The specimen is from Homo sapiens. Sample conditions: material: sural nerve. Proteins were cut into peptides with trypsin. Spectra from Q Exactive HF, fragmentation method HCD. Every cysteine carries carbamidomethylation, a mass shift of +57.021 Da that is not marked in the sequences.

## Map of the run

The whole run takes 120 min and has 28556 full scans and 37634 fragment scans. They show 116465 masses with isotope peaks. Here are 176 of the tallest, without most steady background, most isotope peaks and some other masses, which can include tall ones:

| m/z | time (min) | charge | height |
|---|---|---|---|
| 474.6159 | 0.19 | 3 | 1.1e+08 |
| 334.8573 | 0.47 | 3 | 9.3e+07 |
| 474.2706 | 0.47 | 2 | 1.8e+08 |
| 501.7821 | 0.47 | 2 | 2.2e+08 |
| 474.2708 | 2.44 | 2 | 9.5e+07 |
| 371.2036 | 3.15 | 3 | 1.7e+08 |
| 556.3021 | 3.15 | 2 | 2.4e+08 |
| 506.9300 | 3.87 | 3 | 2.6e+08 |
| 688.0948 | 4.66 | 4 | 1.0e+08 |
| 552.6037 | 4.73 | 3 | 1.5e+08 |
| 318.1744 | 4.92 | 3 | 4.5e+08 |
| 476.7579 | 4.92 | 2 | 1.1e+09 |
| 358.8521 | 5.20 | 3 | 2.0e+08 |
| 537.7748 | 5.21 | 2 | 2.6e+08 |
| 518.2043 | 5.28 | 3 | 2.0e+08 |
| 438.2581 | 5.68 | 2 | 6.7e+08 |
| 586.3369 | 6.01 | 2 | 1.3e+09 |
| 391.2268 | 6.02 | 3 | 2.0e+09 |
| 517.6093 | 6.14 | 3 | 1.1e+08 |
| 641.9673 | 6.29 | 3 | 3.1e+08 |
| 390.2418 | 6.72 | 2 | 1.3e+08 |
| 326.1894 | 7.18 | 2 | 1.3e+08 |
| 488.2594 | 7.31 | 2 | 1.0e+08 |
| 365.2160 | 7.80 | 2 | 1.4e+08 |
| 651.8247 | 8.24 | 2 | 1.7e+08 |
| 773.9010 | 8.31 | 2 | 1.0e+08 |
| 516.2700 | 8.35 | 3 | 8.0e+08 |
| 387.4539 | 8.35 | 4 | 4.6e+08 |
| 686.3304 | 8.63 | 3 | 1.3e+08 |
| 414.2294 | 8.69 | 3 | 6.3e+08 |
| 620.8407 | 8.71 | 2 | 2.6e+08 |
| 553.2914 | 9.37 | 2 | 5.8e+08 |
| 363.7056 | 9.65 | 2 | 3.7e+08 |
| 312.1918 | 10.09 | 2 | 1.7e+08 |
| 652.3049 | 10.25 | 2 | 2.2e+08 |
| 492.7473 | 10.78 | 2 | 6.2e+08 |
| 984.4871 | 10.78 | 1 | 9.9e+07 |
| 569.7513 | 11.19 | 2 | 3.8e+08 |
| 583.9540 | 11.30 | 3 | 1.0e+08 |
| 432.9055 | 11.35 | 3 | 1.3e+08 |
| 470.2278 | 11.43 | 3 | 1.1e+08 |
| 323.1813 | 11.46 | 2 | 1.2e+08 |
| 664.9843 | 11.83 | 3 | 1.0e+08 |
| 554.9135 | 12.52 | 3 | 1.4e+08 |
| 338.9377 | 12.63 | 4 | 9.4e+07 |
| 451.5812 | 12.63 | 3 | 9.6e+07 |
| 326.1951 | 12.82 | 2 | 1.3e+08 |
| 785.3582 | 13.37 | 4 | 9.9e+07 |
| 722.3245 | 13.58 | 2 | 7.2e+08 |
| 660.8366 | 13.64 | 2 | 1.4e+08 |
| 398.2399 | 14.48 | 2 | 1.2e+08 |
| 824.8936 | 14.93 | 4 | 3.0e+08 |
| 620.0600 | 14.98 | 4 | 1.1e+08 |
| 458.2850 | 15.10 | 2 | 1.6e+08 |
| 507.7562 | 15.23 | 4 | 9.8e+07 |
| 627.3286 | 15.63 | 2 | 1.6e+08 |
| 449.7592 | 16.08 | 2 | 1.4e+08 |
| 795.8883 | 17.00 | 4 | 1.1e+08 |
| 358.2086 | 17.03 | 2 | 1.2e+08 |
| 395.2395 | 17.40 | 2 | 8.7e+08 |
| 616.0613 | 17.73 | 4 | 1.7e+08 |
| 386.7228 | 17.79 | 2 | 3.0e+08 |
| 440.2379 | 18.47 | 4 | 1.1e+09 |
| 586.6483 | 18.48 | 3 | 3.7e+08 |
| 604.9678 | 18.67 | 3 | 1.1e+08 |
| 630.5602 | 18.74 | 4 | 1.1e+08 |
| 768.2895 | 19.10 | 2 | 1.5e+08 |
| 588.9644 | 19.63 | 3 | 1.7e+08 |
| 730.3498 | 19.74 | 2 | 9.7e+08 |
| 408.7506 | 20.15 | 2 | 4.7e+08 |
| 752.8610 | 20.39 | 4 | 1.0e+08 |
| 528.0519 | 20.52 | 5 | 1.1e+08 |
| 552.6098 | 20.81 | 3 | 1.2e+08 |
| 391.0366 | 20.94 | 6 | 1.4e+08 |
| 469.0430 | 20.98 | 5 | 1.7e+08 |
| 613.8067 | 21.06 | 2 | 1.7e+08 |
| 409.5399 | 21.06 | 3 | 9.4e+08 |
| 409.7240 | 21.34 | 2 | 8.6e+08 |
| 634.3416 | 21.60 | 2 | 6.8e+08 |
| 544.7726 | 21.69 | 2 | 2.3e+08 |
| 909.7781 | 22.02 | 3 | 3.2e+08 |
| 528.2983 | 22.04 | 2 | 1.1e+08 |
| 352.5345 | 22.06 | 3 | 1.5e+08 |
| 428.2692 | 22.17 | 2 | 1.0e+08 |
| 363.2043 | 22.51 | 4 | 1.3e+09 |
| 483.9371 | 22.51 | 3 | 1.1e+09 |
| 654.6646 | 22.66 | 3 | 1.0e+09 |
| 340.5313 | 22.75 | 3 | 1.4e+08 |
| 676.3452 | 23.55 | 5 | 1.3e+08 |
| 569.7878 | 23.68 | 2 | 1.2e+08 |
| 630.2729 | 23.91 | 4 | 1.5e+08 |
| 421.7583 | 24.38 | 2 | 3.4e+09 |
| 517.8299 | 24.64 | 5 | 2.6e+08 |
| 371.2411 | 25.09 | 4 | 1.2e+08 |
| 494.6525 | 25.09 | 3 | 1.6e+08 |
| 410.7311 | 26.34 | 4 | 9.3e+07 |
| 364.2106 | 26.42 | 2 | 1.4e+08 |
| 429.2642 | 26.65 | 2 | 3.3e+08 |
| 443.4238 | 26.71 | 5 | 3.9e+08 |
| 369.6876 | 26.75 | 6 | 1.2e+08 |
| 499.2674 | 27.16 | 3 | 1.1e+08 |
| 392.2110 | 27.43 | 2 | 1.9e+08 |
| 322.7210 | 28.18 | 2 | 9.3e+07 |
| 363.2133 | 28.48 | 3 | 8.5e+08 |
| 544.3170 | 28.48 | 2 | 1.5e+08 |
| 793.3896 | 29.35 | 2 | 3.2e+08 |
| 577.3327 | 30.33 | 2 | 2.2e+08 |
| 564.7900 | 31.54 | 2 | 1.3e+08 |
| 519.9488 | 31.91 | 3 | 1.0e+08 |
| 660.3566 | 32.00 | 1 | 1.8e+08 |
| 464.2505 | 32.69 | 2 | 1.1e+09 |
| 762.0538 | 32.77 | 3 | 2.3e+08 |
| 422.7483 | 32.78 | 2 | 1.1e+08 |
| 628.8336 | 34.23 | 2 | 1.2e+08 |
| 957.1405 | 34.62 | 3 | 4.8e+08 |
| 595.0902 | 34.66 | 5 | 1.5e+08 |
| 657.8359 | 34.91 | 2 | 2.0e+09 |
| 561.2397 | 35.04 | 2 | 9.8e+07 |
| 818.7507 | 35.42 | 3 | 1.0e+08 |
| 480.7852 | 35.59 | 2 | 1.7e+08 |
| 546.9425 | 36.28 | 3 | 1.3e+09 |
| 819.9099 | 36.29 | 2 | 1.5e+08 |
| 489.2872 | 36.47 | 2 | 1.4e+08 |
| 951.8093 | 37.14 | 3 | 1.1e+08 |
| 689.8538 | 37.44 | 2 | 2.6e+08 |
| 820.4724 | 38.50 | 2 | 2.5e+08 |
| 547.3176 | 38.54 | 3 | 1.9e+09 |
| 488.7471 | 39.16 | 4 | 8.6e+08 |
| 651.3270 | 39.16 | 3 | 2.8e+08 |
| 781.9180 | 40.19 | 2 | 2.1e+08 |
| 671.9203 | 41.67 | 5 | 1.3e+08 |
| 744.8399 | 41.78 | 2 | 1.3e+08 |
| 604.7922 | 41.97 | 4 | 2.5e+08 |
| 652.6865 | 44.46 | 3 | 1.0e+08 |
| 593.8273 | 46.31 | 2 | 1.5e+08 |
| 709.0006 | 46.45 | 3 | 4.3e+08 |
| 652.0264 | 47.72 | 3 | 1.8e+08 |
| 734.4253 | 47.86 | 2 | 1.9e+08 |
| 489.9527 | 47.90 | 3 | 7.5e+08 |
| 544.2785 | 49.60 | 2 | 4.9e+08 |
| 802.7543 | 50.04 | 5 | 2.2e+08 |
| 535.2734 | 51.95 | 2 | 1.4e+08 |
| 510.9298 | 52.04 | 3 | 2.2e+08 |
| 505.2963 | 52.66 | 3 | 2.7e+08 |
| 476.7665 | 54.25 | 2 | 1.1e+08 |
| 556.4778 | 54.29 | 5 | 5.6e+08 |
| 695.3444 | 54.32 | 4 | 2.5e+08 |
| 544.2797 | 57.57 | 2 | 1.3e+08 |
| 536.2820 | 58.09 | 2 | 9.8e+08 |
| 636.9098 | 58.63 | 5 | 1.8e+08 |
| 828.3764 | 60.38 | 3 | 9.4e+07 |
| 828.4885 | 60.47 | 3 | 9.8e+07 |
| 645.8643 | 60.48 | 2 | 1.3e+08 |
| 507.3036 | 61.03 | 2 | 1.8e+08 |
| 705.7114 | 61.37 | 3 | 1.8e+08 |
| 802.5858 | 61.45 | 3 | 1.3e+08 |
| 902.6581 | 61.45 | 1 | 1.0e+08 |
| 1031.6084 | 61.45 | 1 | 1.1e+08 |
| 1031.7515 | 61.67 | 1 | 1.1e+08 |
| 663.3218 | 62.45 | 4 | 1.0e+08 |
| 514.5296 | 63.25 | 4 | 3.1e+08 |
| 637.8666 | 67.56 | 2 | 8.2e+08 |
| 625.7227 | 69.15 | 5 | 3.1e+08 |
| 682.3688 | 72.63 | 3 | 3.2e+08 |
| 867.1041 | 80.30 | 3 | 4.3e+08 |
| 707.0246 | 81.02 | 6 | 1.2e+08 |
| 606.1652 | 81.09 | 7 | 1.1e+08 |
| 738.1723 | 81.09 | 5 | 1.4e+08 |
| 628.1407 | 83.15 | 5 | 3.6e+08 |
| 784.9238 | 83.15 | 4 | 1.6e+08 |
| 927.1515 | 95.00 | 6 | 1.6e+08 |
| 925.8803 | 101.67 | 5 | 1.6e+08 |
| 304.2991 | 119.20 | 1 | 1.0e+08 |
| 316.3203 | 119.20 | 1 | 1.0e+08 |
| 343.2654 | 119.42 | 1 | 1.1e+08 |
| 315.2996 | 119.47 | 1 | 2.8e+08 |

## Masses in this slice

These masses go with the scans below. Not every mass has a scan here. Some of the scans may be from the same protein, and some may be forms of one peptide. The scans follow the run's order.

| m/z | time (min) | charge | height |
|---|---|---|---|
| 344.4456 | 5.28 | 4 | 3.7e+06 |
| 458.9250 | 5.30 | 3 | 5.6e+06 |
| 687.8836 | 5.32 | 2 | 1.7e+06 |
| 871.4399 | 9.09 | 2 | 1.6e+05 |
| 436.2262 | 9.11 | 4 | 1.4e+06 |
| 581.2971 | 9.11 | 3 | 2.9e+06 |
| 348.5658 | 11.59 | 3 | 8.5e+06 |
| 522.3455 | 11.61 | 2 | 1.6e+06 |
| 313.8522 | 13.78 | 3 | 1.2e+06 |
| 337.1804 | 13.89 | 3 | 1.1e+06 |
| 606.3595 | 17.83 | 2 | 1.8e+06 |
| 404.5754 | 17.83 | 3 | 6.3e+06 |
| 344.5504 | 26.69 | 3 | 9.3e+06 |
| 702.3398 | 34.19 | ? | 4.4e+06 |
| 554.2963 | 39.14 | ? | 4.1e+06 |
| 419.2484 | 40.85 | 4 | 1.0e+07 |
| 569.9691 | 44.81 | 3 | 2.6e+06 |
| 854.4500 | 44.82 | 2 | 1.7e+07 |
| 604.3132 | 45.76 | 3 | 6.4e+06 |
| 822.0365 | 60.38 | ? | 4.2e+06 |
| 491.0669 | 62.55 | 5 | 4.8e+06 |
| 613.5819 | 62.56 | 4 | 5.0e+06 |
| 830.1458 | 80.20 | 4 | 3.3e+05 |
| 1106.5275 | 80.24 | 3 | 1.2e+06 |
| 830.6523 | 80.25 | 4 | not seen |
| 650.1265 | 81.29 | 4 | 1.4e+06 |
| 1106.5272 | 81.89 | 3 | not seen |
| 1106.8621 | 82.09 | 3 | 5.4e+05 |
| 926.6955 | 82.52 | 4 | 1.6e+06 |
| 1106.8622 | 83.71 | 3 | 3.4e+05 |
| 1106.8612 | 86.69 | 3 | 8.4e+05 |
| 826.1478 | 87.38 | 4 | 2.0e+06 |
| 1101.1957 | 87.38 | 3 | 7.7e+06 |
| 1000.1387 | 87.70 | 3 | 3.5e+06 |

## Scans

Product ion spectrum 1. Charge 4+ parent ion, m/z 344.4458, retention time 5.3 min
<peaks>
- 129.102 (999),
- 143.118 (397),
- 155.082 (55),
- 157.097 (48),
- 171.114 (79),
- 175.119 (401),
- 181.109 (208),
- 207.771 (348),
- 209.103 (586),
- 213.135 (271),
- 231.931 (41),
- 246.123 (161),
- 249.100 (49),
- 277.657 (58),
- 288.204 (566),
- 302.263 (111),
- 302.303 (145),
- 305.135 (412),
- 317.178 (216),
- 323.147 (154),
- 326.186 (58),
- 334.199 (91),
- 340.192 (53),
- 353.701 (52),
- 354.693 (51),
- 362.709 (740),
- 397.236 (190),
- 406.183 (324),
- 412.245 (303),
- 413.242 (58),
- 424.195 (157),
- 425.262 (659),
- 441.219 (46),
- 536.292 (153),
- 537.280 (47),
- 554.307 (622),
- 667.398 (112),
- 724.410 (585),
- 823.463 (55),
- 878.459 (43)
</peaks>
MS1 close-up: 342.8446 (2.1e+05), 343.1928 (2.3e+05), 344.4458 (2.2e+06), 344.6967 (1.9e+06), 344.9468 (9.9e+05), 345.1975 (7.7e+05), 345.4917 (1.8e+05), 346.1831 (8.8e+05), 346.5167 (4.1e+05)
Annotated peaks:
y1+ +R	175.12
y2+ +L	288.20
y3+ +H	425.26
y3++	213.14
y4+ +E	554.31
y4++	277.66
y5+ +L	667.40
y5++	334.20
y6+ +G	724.41
y6++	362.71
y7++ +V	412.25
y11+++	413.24
b2+ +HA	209.10
b3+ +N	323.15
b4+ +T	424.20
b6++ +KV	326.19
b7++ +G	354.69
y4-H2O+	536.29
y4-NH3+	537.28
y6-H2O++	353.70
b3-H2O+	305.14
b4-H2O+	406.18
b6-H2O++	317.18
a2+	181.11
parent-NH3++++	340.19
int. VG-CO	129.10
int. GL-CO	143.12
int. VG	157.10
int. GL	171.11
ID: HANTKVGLEHLR (prob. 0.99)
From: Collagen alpha-3(VI) chain (COL6A3, P12111)

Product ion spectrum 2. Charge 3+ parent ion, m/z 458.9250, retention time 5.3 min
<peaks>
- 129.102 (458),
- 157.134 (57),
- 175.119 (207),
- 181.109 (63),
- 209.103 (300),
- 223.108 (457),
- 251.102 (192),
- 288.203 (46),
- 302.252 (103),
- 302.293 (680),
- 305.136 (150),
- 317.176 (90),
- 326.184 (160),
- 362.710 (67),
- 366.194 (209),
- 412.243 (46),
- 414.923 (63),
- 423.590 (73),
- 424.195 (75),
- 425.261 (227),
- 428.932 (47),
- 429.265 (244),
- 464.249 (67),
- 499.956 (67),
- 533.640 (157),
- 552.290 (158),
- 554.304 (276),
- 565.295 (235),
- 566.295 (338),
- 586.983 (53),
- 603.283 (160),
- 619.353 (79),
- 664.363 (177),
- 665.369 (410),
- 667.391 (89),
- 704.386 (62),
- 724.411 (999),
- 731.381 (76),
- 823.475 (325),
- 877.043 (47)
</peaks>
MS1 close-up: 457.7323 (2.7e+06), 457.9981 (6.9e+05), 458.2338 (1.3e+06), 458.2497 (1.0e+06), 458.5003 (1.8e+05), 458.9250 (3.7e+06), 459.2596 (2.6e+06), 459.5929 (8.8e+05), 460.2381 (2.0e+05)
The same neutral mass as scan 1, at another charge and at about the same time. The peaks in common include that scan's y1+, y2+, y3+, y4+, y5+, y6+, y6++ and y7++.
Annotated peaks:
y1+ +R	175.12
y2+ +L	288.20
y3+ +H	425.26
y4+ +E	554.30
y5+ +L	667.39
y6+ +G	724.41
y6++	362.71
y7+ +V	823.48
y7++	412.24
y11++	619.35
b2+ +HA	209.10
b4+ +NT	424.20
b5+ +K	552.29
b6++ +V	326.18
b3-H2O+	305.14
b6-H2O++	317.18
a2+	181.11
ID: HANTKVGLEHLR (prob. 0.99)
From: Collagen alpha-3(VI) chain (COL6A3, P12111)

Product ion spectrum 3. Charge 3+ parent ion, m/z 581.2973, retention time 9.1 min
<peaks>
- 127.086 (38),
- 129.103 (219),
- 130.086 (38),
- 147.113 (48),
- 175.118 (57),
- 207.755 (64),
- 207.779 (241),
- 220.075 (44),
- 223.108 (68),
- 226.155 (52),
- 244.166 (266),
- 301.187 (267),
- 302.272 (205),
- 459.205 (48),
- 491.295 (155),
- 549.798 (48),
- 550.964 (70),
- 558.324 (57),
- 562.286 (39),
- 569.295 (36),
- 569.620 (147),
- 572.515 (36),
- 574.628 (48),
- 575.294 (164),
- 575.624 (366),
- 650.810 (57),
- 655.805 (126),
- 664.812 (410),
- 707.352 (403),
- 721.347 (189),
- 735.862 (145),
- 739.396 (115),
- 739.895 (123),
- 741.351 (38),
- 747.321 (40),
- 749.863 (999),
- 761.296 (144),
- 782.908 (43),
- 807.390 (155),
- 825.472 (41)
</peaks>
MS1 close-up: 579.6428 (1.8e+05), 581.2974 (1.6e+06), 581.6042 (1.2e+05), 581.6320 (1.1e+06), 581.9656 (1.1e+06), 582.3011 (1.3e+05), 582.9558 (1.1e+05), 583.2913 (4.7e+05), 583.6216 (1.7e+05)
Annotated peaks:
y1+ +K	147.11
y2+ +P	244.17
y3+ +G	301.19
y6+ +GSI	558.32
y10++	491.30
b7+	761.30
b8++ +R	459.21
b13++	664.81
b14++ +I	721.35
b15++ +G	749.86
y1-H2O+	129.10
y1-NH3+	130.09
y2-H2O+	226.16
y15-NH3++	739.40
y16-NH3++	782.91
b13-H2O++	655.81
b15-NH3++	741.35
a2+	220.08
parent-H2O+++	575.29
parent-NH3+++	575.62
y15-NH3++ M+1	739.90
ID: CSGQRGDRGPIGSIGPK (prob. 0.90)
From: Collagen alpha-3(VI) chain (COL6A3, P12111)

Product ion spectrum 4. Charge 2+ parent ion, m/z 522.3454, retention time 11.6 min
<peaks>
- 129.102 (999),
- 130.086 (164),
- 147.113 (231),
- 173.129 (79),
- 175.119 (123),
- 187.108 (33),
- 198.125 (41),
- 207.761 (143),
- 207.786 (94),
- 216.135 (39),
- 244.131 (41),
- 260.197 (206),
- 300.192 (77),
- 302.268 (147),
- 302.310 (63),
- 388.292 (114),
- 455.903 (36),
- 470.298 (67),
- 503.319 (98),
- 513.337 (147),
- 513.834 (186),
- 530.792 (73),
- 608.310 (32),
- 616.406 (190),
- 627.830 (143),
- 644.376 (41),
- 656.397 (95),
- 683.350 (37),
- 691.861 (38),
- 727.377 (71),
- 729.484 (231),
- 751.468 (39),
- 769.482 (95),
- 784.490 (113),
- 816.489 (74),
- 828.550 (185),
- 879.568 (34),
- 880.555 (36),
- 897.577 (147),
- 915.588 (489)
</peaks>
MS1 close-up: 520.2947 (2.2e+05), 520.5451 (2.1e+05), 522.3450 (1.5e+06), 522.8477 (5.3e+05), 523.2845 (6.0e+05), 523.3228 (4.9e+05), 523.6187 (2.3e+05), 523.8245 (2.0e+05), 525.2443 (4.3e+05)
Annotated peaks:
y1+ +K	147.11
y2+ +I	260.20
y3+ +K	388.29
y4+ +D	503.32
y5+ +L	616.41
y6+ +L	729.48
y7+ +V	828.55
y8+ +S	915.59
b2+ +KS	216.14
b6+	656.40
b7+ +K	784.49
b8+ +I	897.58
y1-H2O+	129.10
y1-NH3+	130.09
y5-NH3++	300.19
b2-H2O+	198.13
b8-H2O+	879.57
b8-NH3+	880.56
parent-H2O++	513.34
parent-NH3++	513.83
int. SV	187.11
int. DK	244.13
int. LLDK	470.30
ID: KSVLLDKIK (prob. 0.99)
From: Collagen alpha-3(VI) chain (COL6A3, P12111)

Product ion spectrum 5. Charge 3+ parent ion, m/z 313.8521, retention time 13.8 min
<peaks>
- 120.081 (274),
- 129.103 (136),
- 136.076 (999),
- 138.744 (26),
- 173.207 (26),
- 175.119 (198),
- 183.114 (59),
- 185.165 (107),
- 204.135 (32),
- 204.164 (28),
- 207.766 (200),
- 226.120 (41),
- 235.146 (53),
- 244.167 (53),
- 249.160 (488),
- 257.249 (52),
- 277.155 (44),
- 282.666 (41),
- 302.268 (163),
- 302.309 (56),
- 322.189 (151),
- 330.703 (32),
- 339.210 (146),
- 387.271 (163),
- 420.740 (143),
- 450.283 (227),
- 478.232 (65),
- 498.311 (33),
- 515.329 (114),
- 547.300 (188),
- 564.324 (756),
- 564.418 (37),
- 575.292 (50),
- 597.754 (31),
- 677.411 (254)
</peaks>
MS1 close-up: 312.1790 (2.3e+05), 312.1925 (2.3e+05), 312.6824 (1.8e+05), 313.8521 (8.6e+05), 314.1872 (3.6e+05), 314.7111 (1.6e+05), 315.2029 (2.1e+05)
Annotated peaks:
y1+ +R	175.12
y2+ +F	322.19
y3+ +K	450.28
y4+ +N	564.32
y4++	282.67
y5+ +L	677.41
y5++	339.21
y6++ +Y	420.74
y4-NH3+	547.30
a2+	235.15
int. YL-CO	249.16
int. YL	277.16
immonium F	120.08
immonium Y	136.08
ID: VYLNKFR (prob. 0.99)
From: Collagen alpha-3(VI) chain (COL6A3, P12111)

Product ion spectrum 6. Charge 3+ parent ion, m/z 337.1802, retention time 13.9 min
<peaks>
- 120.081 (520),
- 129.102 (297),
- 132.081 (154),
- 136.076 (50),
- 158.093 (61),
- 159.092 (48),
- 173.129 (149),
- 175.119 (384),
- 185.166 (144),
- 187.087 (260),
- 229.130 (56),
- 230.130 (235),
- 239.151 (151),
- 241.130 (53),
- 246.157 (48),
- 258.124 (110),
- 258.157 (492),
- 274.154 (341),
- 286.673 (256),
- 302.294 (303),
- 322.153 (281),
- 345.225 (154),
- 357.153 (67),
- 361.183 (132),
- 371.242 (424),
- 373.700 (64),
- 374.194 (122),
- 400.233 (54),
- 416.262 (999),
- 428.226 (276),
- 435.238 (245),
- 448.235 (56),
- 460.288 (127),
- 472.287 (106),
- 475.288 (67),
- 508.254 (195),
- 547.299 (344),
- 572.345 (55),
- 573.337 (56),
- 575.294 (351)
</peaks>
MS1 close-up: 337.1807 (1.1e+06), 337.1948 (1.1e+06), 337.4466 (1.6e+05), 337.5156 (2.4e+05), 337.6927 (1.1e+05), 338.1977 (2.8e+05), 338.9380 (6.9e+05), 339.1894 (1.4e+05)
Annotated peaks:
y1+ +R	175.12
y2+ +M(ox)	322.15
y3+ +L	435.24
b4+	428.23
b5+ +F	575.29
y1-NH3+	158.09
y2-CH4SO+	258.16
y3-CH4SO+	371.24
b2-NH3+	239.15
b2-NH3++	120.08
a4+	400.23
a5+	547.30
ID: VRN(deam)GFLM(ox)R (prob. 0.95)
From: Collagen alpha-3(VI) chain (COL6A3, P12111)

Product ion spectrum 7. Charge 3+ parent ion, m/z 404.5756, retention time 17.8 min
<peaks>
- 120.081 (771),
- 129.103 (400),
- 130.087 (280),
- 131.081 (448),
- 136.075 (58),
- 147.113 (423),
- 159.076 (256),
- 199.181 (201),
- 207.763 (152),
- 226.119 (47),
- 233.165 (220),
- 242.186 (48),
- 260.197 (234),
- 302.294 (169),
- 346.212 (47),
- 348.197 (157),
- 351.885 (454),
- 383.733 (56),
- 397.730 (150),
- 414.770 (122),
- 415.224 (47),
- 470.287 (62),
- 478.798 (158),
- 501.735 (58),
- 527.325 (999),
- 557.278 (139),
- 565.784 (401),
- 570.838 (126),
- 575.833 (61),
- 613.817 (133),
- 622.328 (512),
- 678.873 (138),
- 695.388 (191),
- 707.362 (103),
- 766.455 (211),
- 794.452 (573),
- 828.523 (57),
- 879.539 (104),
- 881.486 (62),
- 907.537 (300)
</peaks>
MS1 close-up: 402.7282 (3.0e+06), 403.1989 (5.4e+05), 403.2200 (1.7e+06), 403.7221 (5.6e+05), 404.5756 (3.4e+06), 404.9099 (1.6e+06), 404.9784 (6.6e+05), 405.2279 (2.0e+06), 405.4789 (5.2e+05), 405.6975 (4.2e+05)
Annotated peaks:
y1+ +K	147.11
y2+ +L	260.20
y7+	828.52
y7++	414.77
y8++ +Q	478.80
y9++ +P	527.33
y9+++	351.89
y10++ +S	570.84
b2+ +AS	159.08
y1-H2O+	129.10
y1-NH3+	130.09
y2-H2O+	242.19
y8-NH3++	470.29
a2+	131.08
int. PQLREA	695.39
ID: ASPQLREAVLK (prob. 0.99)
From: Collagen alpha-3(VI) chain (COL6A3, P12111)

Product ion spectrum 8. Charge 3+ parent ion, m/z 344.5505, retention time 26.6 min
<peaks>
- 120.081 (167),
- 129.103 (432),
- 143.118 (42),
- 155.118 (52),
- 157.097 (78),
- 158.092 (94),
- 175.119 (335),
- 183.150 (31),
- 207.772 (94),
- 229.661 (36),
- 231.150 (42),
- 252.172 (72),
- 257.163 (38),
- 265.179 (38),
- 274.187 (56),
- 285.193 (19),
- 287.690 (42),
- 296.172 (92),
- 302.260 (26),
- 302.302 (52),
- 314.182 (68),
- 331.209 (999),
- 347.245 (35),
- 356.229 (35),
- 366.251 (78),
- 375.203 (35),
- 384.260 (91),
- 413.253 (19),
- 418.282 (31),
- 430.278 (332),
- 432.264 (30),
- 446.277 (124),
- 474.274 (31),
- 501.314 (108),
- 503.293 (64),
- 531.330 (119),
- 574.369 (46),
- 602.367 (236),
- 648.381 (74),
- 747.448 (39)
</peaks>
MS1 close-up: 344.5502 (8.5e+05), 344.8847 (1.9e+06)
Annotated peaks:
y1+ +R	175.12
y2+ +V	274.19
y3+ +G	331.21
y4+ +V	430.28
y5+ +A	501.31
y6+ +F	648.38
y7+ +V	747.45
b2+ +GV	157.10
b3+ +K	285.19
b4+ +V	384.26
b5+ +F	531.33
b6+ +A	602.37
y1-NH3+	158.09
y2-NH3+	257.16
y3-NH3+	314.18
y4-NH3+	413.25
b4-H2O+	366.25
a2+	129.10
a6+	574.37
int. FAVG	375.20
int. KVFA	446.28
immonium F	120.08
ID: GVKVFAVGVR (prob. 0.99)
From: Collagen alpha-3(VI) chain (COL6A3, P12111)

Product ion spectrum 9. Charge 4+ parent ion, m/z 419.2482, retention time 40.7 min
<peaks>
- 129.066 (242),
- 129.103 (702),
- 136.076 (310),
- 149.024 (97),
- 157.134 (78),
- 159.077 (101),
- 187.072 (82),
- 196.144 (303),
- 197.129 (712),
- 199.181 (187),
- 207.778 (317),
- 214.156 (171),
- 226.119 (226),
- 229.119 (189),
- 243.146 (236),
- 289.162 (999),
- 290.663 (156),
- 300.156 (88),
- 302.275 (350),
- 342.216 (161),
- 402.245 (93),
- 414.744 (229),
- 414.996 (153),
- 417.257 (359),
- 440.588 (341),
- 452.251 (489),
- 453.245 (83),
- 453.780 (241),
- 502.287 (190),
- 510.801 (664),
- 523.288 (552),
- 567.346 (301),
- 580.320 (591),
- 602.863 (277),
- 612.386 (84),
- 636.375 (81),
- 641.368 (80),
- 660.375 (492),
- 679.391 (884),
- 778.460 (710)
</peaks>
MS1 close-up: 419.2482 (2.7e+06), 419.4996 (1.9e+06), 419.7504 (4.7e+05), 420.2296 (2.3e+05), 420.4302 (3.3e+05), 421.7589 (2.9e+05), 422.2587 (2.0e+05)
Annotated peaks:
y3+ +GGR	289.16
y4+ +K	417.26
y5+ +Y	580.32
y5++	290.66
y6+ +V	679.39
y7+ +V	778.46
y8++ +K	453.78
y9++ +N	510.80
y10++ +I	567.35
y11++ +A	602.86
y11+++	402.25
y12++ +D	660.38
y12+++	440.59
y9-NH3++	502.29
b4-H2O+	452.25
b5-H2O+	523.29
b6-H2O+	636.38
a2+	214.16
parent-H2O++++	414.74
parent-NH3++++	415.00
int. DA-CO	159.08
int. DA	187.07
int. ID	229.12
int. NK	243.15
int. IDA	300.16
int. NKV	342.22
immonium Y	136.08
ID: QIIDAINKVVYKGGR (prob. 0.99)
From: Collagen alpha-3(VI) chain (COL6A3, P12111)

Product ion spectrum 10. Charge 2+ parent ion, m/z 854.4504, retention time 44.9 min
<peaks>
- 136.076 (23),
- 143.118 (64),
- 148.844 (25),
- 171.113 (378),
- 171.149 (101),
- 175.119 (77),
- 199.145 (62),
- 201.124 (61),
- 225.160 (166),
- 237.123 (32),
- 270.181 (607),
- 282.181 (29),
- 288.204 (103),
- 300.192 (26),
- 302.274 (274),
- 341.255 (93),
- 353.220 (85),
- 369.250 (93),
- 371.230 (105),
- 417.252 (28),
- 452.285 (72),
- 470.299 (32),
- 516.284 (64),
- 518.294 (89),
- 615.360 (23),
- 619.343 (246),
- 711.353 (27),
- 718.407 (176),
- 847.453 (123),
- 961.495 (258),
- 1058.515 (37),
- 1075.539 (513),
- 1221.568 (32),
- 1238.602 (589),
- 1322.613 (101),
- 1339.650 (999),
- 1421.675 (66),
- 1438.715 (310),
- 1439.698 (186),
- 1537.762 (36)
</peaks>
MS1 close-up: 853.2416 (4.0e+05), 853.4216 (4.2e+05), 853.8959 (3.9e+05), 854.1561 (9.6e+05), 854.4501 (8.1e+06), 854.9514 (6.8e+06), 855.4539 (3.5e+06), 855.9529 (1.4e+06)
Annotated peaks:
y1+ +R	175.12
y2+ +I	288.20
y4+ +TE	518.29
y5+ +T	619.34
y6+ +V	718.41
y7+ +E	847.45
y8+ +N	961.50
y9+ +N	1075.54
y10+ +Y	1238.60
y11+ +T	1339.65
y12+ +V	1438.72
b2+ +VA	171.11
b3+ +V	270.18
b4+ +V	369.25
b5+ +T	470.30
y9-NH3+	1058.52
y10-NH3+	1221.57
y11-NH3+	1322.61
y12-NH3++	711.35
b5-H2O+	452.29
a2+	143.12
a4+	341.26
int. VV-CO	171.15
int. VV	199.15
int. VT	201.12
int. VVT-H2O	282.18
int. VVT	300.19
int. AVVT	371.23
immonium Y	136.08
ID: VAVVTYNNEVTTEIR (prob. 0.99)
From: Collagen alpha-3(VI) chain (COL6A3, P12111)

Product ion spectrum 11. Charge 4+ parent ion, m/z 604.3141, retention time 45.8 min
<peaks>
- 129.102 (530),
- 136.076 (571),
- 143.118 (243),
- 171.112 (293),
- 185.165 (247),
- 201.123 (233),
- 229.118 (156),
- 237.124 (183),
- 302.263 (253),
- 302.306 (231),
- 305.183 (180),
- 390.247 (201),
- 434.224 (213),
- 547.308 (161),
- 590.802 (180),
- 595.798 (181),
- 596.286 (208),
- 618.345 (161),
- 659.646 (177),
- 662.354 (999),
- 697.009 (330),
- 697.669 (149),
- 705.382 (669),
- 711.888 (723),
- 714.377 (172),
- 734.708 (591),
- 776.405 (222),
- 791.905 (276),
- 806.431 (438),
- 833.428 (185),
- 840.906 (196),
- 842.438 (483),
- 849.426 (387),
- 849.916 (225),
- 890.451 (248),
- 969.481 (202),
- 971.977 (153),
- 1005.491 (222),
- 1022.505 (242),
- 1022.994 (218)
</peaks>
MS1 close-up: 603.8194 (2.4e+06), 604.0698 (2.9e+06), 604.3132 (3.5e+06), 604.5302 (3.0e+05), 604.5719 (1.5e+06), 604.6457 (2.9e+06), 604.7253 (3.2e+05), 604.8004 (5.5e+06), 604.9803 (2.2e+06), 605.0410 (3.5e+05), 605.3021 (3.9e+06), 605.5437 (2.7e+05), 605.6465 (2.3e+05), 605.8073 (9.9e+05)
Annotated peaks:
y3+ +SKR	390.25
y11++	662.35
y12++ +V	711.89
y13++ +E	776.41
y14++ +N	833.43
y15++ +N	890.45
y16++ +Y	971.98
y17++ +T	1022.51
b2+ +VA	171.11
a2+	143.12
immonium Y	136.08
ID: VAVVTYNNEVTTEIRFADSKR at M+2 (prob. 0.75) or VAVVTYN(deam)NEVTTEIRFADSKR at M+1 (prob. 0.15)
Deamidation and a 13C precursor both add about 1 Da.
From: Collagen alpha-3(VI) chain (COL6A3, P12111)

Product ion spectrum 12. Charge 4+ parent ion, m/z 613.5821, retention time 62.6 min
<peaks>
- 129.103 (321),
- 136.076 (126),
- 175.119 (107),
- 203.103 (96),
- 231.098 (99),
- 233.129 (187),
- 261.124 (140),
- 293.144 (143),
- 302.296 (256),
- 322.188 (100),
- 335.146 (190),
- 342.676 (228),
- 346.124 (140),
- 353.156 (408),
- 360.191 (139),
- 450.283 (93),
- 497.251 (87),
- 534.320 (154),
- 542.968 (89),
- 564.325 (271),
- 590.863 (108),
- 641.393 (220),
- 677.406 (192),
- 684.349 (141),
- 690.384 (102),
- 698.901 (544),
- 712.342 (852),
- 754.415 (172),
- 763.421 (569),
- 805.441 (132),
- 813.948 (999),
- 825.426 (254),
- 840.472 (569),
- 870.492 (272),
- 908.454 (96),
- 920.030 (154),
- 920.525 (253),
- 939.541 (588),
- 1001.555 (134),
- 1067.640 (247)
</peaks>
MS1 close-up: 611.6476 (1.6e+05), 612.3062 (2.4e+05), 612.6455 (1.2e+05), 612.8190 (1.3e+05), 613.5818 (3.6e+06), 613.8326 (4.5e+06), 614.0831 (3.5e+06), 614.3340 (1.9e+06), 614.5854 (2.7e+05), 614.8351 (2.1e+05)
Compared with scan 5, this peptide measures about 1511.76 Da heavier. Shared peaks include that scan's y1+, y2+, y3+, y4+ and y5+.
Annotated peaks:
y1+ +R	175.12
y2+ +F	322.19
y3+ +K	450.28
y4+ +N	564.33
y5+ +L	677.41
y6+ +Y	840.47
y7+ +V	939.54
y8+ +K	1067.64
y8++	534.32
y9++ +L	590.86
y10++ +T	641.39
y11++ +D	698.90
y12++ +E	763.42
y13++ +T	813.95
y13+++	542.97
y14++ +L	870.49
y15++ +V	920.03
y16++ +Y	1001.56
b3+ +SQH	353.16
b6+ +PYV	712.34
b7+ +L	825.43
y11-NH3++	690.38
y12-H2O++	754.42
y13-NH3++	805.44
b3-H2O+	335.15
b8-H2O+	908.45
a6+	684.35
int. TE-CO	203.10
int. TE	231.10
int. PY-CO	233.13
int. PY	261.12
int. TED	346.12
int. PYV	360.19
int. HPYV	497.25
immonium Y	136.08
y15++ M+1	920.53
ID: SQHPYVLTEDTLKVYLNKFR (prob. 0.99)
From: Collagen alpha-3(VI) chain (COL6A3, P12111)

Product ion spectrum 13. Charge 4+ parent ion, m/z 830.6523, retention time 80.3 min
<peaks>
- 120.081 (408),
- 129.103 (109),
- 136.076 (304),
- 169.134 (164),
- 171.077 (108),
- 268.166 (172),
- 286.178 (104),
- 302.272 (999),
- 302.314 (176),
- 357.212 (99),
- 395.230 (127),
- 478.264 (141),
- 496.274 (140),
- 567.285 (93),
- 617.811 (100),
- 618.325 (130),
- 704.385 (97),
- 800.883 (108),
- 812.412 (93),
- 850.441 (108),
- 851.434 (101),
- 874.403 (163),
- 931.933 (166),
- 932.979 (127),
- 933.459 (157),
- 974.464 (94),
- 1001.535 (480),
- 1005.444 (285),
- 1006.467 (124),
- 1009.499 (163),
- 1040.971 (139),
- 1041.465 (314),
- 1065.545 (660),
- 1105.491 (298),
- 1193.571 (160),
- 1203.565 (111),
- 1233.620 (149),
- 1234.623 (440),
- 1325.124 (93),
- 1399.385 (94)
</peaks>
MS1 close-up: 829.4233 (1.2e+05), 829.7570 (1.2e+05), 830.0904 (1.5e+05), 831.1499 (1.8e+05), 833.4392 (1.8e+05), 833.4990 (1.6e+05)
Annotated peaks:
y8+	1065.55
y12++	800.88
y13++ +F	874.40
y14++ +D	931.93
y15++ +F	1005.44
y16++ +A	1040.97
y17++ +E	1105.49
y19++ +PV	1203.57
b3+ +VSV	286.18
b3-H2O+	268.17
int. SVVA	357.21
immonium F	120.08
immonium Y	136.08
y16++ M+1	1041.47
ID: VSVVANTPSGPVEAFDFDEYQPEM(ox)LEKFR at M+2 (prob. 0.70) or VSVVANTPSGPVEAFDFDEYQP(ox)EMLEKFR at M+2 (prob. 0.15)
Too few site-determining ions to place the modification firmly.
From: Collagen alpha-3(VI) chain (COL6A3, P12111)

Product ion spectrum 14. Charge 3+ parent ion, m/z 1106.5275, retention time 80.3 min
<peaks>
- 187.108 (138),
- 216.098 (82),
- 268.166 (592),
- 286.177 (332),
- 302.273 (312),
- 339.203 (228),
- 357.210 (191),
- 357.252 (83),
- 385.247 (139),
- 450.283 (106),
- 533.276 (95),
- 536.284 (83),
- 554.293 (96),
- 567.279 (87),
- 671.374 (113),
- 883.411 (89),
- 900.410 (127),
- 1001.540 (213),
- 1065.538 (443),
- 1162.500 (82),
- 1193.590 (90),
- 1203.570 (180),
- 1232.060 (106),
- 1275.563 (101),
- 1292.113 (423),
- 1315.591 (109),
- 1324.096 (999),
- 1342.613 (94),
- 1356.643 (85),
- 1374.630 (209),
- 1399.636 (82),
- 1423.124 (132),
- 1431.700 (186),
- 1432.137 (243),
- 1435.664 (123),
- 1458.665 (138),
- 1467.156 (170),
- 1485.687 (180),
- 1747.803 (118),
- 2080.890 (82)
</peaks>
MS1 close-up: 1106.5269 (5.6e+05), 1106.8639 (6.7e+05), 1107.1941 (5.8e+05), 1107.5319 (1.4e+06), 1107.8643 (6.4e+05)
Annotated peaks:
y3+ +KFR	450.28
y8+	1065.54
y8++	533.28
y9+ +Q	1193.59
y10+ +Y	1356.64
y11+ +E	1485.69
y13+ +FD	1747.80
y19++	1203.57
y20++ +G	1232.06
y21++ +S	1275.56
y22++ +P	1324.10
y23++ +T	1374.63
y25++ +AN	1467.16
b2+ +VS	187.11
b3+ +V	286.18
b4+ +V	385.25
b7+ +ANT	671.37
y8-CH4SO+	1001.54
y22-CH4SO++	1292.11
y22-NH3++	1315.59
y24-NH3++	1423.12
y25-NH3++	1458.67
b3-H2O+	268.17
a4+	357.25
int. NT	216.10
int. PSGPVE	567.28
ID: VSVVANTPSGPVEAFDFDEYQPEM(ox)LEKFR (prob. 0.99)
From: Collagen alpha-3(VI) chain (COL6A3, P12111)

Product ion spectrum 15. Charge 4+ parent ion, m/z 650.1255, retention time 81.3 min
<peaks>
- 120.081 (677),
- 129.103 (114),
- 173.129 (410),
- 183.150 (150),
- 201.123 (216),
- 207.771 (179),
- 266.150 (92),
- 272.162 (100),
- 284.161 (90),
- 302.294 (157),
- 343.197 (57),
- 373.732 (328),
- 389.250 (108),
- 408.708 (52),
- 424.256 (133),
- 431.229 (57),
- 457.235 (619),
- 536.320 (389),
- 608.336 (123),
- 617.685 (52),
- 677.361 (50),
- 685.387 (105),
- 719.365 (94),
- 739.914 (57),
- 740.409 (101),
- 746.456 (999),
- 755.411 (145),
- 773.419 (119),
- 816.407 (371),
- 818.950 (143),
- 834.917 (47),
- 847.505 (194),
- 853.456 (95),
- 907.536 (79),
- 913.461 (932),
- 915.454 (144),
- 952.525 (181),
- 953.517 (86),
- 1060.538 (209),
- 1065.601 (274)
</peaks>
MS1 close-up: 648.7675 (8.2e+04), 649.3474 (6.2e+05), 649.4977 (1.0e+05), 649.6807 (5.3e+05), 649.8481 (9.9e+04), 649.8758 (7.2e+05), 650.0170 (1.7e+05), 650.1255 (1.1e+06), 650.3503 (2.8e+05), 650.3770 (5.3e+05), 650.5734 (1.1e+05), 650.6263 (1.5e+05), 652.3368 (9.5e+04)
Annotated peaks:
y3+ +LTR	389.25
y4+ +F	536.32
y6+ +PL	746.46
y6++	373.73
y7+ +T	847.51
y7++	424.26
b8+	853.46
b9+ +V	952.53
b10+ +L	1065.60
b16++	818.95
b18+++ +IT	617.69
int. LS-CO	173.13
int. LS	201.12
int. GIT	272.16
int. AGIT	343.20
immonium F	120.08
ID: ASPQLREAVLKLSDAGITPLFLTR at M+1 (prob. 0.90)
From: Collagen alpha-3(VI) chain (COL6A3, P12111)

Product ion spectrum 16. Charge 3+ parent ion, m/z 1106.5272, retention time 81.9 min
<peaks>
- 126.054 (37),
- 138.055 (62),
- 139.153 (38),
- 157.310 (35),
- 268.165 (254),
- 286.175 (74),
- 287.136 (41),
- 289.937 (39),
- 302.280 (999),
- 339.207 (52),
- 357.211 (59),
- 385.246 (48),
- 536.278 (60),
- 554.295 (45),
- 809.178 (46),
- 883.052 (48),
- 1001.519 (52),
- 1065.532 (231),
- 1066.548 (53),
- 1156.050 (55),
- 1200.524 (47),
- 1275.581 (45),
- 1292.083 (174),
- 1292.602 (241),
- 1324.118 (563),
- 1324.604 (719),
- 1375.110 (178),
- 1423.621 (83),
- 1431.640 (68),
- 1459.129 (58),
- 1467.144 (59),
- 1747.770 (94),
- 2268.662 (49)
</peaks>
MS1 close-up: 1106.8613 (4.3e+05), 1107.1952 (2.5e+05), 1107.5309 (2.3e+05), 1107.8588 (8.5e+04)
The same precursor as scan 14, but 2 min later. Shared peaks include that scan's b3+, b4+, y8+, y13+, y21++, y22++ and y25++.
Annotated peaks:
y8+	1065.53
y13+	1747.77
y21++	1275.58
y22++ +P	1324.12
y24++ +NT	1431.64
y25++ +A	1467.14
b3+ +VSV	286.18
b4+ +V	385.25
b3-H2O+	268.17
int. ANT	287.14
int. SVVA	357.21
ID: VSVVANTPSGPVEAFDFDEYQPEM(ox)LEKFR (prob. 0.90)
From: Collagen alpha-3(VI) chain (COL6A3, P12111)

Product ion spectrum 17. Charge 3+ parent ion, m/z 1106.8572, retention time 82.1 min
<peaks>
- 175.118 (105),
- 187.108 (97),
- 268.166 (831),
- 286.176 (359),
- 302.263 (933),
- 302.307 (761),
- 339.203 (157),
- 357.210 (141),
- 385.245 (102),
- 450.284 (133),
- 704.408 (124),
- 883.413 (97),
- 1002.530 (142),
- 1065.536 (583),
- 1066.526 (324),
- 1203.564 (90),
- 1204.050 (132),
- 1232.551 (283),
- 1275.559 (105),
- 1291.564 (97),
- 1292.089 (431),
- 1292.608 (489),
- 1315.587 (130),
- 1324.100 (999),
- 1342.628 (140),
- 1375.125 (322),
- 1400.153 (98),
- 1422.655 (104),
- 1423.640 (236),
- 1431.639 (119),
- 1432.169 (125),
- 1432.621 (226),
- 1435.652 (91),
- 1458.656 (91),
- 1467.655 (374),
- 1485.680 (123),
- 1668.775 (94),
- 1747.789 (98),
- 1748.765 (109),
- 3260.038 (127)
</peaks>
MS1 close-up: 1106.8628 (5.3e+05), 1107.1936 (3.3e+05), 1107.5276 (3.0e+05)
Annotated peaks:
y1+ +R	175.12
y3+ +KF	450.28
y8+	1065.54
y13+	1748.77
y19++	1204.05
y20++ +G	1232.55
y23++ +TPS	1375.13
y24++ +N	1432.17
y25++ +A	1467.66
b2+ +VS	187.11
b3+ +V	286.18
b4+ +V	385.25
y22-H2O++	1315.59
y24-NH3++	1423.64
y25-CH4SO++	1435.65
y25-H2O++	1458.66
b3-H2O+	268.17
int. SVVA	357.21
ID: VSVVANTPSGPVEAFDFDEYQ(deam)PEM(ox)LEKFR (prob. 0.30) or VSVVAN(deam)TPSGPVEAFDFDEYQPEM(ox)LEKFR (prob. 0.05)
Too few site-determining ions to place the modification firmly.
From: Collagen alpha-3(VI) chain (COL6A3, P12111), if the peptide is right

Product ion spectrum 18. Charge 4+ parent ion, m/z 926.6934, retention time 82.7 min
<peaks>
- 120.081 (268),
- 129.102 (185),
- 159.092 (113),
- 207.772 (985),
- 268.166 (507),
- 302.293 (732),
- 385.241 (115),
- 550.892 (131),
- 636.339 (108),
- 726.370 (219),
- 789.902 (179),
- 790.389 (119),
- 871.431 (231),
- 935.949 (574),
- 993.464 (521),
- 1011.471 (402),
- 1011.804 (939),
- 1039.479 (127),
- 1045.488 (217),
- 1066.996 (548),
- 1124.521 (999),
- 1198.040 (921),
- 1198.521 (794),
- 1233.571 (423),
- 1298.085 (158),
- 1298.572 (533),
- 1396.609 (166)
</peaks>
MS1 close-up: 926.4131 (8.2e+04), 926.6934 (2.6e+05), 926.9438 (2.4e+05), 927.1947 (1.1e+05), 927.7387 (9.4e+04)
Annotated peaks:
y12++	789.90
y13++ +Y	871.43
y14++ +E	935.95
y15++ +D	993.46
y16++ +F	1067.00
y17++ +D	1124.52
y18++ +F	1198.04
y19++ +A	1233.57
y20++ +E	1298.09
y25+++	1011.47
b4+	385.24
b3-H2O+	268.17
immonium F	120.08
y25+++ M+1	1011.80
ID: VSVVANTPSGPVEAFDFDEYQPEMLEKFRNMR at M+1 (prob. 0.65) or VSVVAN(deam)TPSGPVEAFDFDEYQPEMLEKFRNMR (prob. 0.25)
Deamidation and a 13C precursor both add about 1 Da.
From: Collagen alpha-3(VI) chain (COL6A3, P12111)

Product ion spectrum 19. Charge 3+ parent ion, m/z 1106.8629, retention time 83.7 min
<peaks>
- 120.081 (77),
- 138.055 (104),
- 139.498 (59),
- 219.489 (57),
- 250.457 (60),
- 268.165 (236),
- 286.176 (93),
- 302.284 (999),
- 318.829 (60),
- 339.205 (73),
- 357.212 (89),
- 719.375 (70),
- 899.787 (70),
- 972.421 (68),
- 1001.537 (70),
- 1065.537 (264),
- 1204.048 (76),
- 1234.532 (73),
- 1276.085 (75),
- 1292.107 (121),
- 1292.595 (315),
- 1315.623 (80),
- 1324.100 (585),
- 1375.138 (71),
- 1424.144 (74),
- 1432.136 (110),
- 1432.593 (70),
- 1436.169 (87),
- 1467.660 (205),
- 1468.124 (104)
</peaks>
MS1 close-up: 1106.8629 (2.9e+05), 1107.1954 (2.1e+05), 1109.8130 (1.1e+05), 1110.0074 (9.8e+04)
Annotated peaks:
y8+	1065.54
y22++	1324.10
b3+ +VSV	286.18
y8-CH4SO+	1001.54
y22-CH4SO++	1292.11
b3-H2O+	268.17
int. SVVA	357.21
immonium F	120.08
ID: VSVVANTPSGPVEAFDFDEYQPEM(ox)LEKFR at M+1 (prob. 0.45) or VSVVAN(deam)TPSGPVEAFDFDEYQPEM(ox)LEKFR (prob. 0.15)
From: Collagen alpha-3(VI) chain (COL6A3, P12111), if the peptide is right

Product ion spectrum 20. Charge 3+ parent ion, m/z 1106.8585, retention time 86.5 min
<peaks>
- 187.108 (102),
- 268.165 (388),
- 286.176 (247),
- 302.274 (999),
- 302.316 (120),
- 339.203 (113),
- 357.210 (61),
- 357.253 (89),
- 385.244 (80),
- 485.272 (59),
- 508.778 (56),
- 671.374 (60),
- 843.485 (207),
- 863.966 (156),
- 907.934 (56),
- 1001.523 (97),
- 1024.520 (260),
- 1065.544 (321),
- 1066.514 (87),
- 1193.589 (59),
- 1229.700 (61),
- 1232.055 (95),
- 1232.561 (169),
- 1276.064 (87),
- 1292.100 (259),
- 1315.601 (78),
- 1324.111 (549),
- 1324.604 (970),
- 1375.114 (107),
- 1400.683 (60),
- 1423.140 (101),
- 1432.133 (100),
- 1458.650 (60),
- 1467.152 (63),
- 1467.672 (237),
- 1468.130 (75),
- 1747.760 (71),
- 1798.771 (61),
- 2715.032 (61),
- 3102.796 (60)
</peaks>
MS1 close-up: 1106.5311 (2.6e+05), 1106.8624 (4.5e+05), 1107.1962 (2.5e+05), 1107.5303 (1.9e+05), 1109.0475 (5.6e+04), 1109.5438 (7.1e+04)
Annotated peaks:
y8+	1065.54
y20++	1232.56
y21++ +S	1276.06
y22++ +P	1324.60
y23++ +T	1375.11
y24++ +N	1432.13
y25++ +A	1467.67
b2+ +VS	187.11
b3+ +V	286.18
b4+ +V	385.24
b7+ +ANT	671.37
y22-H2O++	1315.60
y24-H2O++	1423.14
y25-H2O++	1458.65
b3-H2O+	268.17
a4+	357.25
ID: VSVVANTPSGPVEAFDFDEYQ(deam)PEM(ox)LEKFR (prob. 0.25) or VSVVANTPSGPVEAFDFDEYQ(deam)P(ox)EMLEKFR (prob. 0.05)
Too few site-determining ions to place the modification firmly.
From: Collagen alpha-3(VI) chain (COL6A3, P12111), if the peptide is right

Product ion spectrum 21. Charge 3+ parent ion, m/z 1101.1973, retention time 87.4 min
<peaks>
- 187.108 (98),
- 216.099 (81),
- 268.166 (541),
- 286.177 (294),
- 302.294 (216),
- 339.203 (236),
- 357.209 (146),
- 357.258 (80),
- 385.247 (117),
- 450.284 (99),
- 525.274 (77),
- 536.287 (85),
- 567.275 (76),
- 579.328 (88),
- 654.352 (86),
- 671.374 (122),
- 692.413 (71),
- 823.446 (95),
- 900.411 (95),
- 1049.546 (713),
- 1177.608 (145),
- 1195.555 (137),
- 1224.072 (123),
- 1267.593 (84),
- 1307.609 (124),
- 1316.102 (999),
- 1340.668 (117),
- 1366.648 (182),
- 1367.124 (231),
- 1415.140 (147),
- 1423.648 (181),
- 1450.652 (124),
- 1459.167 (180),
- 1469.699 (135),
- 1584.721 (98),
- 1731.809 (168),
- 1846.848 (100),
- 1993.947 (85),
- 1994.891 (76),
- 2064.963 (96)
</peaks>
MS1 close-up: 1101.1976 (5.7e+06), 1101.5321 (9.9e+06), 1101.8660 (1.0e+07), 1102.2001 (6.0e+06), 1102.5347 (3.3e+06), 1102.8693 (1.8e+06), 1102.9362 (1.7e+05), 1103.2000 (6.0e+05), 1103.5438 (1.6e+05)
Compared with scan 16, the neutral mass is about 15.99 Da lighter. Recurring here: scan 16's b3+ and b4+. Moved by the same mass, divided by the ion's charge: that scan's y8+ to 1049.55, y13+ to 1731.81, y21++ to 1267.59, y22++ to 1316.10, y24++ to 1423.65.
Annotated peaks:
y3+ +KFR	450.28
y4+ +E	579.33
y5+ +L	692.41
y6+ +M	823.45
y8+ +PE	1049.55
y8++	525.27
y9+ +Q	1177.61
y10+ +Y	1340.67
y11+ +E	1469.70
y12+ +D	1584.72
y13+ +F	1731.81
y14+ +D	1846.85
y16+ +AF	2064.96
y19++ +PVE	1195.56
y20++ +G	1224.07
y21++ +S	1267.59
y22++ +P	1316.10
y23++ +T	1366.65
y24++ +N	1423.65
y25++ +A	1459.17
b2+ +VS	187.11
b3+ +V	286.18
b4+ +V	385.25
b7+ +ANT	671.37
y22-NH3++	1307.61
y24-NH3++	1415.14
y25-NH3++	1450.65
b3-H2O+	268.17
b7-NH3+	654.35
int. NT	216.10
int. PSGPVE	567.28
ID: VSVVANTPSGPVEAFDFDEYQPEMLEKFR (prob. 0.99)
From: Collagen alpha-3(VI) chain (COL6A3, P12111)

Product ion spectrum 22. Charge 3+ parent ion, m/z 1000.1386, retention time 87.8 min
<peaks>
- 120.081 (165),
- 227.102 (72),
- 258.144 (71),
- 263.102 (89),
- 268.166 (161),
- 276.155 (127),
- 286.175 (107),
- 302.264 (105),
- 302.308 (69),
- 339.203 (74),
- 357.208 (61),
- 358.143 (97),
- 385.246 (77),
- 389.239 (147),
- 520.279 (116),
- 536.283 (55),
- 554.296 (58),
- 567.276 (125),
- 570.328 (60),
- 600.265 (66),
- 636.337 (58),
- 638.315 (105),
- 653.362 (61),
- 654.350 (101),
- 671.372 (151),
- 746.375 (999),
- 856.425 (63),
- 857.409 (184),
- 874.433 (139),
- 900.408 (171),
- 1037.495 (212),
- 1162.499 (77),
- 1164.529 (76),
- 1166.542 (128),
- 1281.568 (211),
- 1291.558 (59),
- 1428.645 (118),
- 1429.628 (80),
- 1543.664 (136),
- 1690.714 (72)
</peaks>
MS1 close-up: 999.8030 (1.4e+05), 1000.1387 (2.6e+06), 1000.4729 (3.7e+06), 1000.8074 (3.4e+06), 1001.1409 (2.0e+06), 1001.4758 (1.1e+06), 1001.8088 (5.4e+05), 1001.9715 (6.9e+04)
Compared with scan 21, this peptide measures about 303.18 Da lighter. The peaks in common include scan 21's b3+, b4+ and b7+. Shifted by that mass: that scan's y4+ to 276.16 (y2+ here), y5+ to 389.24 (y3+ here), y6+ to 520.28 (y4+ here), y8+ to 746.38 (y6+ here), y9+ to 874.43 (y7+ here).
Annotated peaks:
y2+ +EK	276.16
y3+ +L	389.24
y4+ +M	520.28
y6+ +PE	746.38
y7+ +Q	874.43
y8+ +Y	1037.50
y9+ +E	1166.54
y10+ +D	1281.57
y11+ +F	1428.65
y12+ +D	1543.66
y13+ +F	1690.71
y20++	1164.53
b3+ +VSV	286.18
b4+ +V	385.25
b6+ +AN	570.33
b7+ +T	671.37
y2-H2O+	258.14
y7-H2O+	856.43
y7-NH3+	857.41
b3-H2O+	268.17
b7-H2O+	653.36
b7-NH3+	654.35
int. PE	227.10
int. FD	263.10
int. PEM	358.14
int. PSGPVE	567.28
int. PEMLE	600.27
immonium F	120.08
ID: VSVVANTPSGPVEAFDFDEYQPEMLEK (prob. 0.99)
From: Collagen alpha-3(VI) chain (COL6A3, P12111)

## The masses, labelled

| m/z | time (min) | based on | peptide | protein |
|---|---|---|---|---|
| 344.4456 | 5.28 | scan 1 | HANTKVGLEHLR | COL6A3 |
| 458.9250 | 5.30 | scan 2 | HANTKVGLEHLR | COL6A3 |
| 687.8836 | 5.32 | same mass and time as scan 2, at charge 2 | HANTKVGLEHLR | COL6A3 |
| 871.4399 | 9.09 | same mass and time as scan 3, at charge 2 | CSGQRGDRGPIGSIGPK | COL6A3 |
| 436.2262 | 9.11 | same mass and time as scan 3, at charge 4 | CSGQRGDRGPIGSIGPK | COL6A3 |
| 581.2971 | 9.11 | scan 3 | CSGQRGDRGPIGSIGPK | COL6A3 |
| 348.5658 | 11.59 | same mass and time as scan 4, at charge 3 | KSVLLDKIK | COL6A3 |
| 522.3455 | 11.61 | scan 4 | KSVLLDKIK | COL6A3 |
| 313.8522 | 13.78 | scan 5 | VYLNKFR | COL6A3 |
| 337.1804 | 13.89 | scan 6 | VRN(deam)GFLM(ox)R | COL6A3 |
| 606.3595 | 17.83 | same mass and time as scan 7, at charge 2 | ASPQLREAVLK | COL6A3 |
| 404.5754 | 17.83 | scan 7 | ASPQLREAVLK | COL6A3 |
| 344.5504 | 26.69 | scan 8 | GVKVFAVGVR | COL6A3 |
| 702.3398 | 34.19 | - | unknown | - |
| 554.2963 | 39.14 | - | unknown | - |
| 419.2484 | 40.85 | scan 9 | QIIDAINKVVYKGGR | COL6A3 |
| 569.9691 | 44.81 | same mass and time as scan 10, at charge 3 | VAVVTYNNEVTTEIR | COL6A3 |
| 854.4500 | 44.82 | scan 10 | VAVVTYNNEVTTEIR | COL6A3 |
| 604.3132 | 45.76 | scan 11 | VAVVTYNNEVTTEIRFADSKR at M+2 (uncertain) | COL6A3 |
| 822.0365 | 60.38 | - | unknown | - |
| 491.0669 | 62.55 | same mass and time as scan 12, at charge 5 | SQHPYVLTEDTLKVYLNKFR | COL6A3 |
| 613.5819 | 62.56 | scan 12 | SQHPYVLTEDTLKVYLNKFR | COL6A3 |
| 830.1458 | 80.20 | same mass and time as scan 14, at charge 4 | VSVVANTPSGPVEAFDFDEYQPEM(ox)LEKFR | COL6A3 |
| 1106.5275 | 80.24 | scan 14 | VSVVANTPSGPVEAFDFDEYQPEM(ox)LEKFR | COL6A3 |
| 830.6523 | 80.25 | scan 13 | VSVVANTPSGPVEAFDFDEYQPEM(ox)LEKFR at M+2 (site uncertain) | COL6A3 |
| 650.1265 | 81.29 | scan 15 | ASPQLREAVLKLSDAGITPLFLTR at M+1 | COL6A3 |
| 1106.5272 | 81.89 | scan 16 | VSVVANTPSGPVEAFDFDEYQPEM(ox)LEKFR | COL6A3 |
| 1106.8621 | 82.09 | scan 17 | VSVVANTPSGPVEAFDFDEYQ(deam)PEM(ox)LEKFR (only a guess) | COL6A3, if the peptide is right |
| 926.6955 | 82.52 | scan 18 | VSVVANTPSGPVEAFDFDEYQPEMLEKFRNMR at M+1 (uncertain) | COL6A3 |
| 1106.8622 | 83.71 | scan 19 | VSVVANTPSGPVEAFDFDEYQPEM(ox)LEKFR at M+1 (only a guess) | COL6A3, if the peptide is right |
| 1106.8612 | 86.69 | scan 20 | VSVVANTPSGPVEAFDFDEYQ(deam)PEM(ox)LEKFR (only a guess) | COL6A3, if the peptide is right |
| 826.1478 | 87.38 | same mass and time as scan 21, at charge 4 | VSVVANTPSGPVEAFDFDEYQPEMLEKFR | COL6A3 |
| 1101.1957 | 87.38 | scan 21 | VSVVANTPSGPVEAFDFDEYQPEMLEKFR | COL6A3 |
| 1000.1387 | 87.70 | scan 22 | VSVVANTPSGPVEAFDFDEYQPEMLEK | COL6A3 |

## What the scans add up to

- Scans 1, 2, 3, 4, 5, 6, 7, 8, 9, 10, 11, 12, 13, 14, 15, 16, 18, 21 and 22: 15 peptides of Collagen alpha-3(VI) chain (COL6A3, P12111). These scans cover residues 1701-1727, 1770-1779, 1887-1938, 2036-2052, 2445-2474, 2502-2509 and 2522-2545 of its 3177 residues. Scans 17, 19 and 20 may belong here too.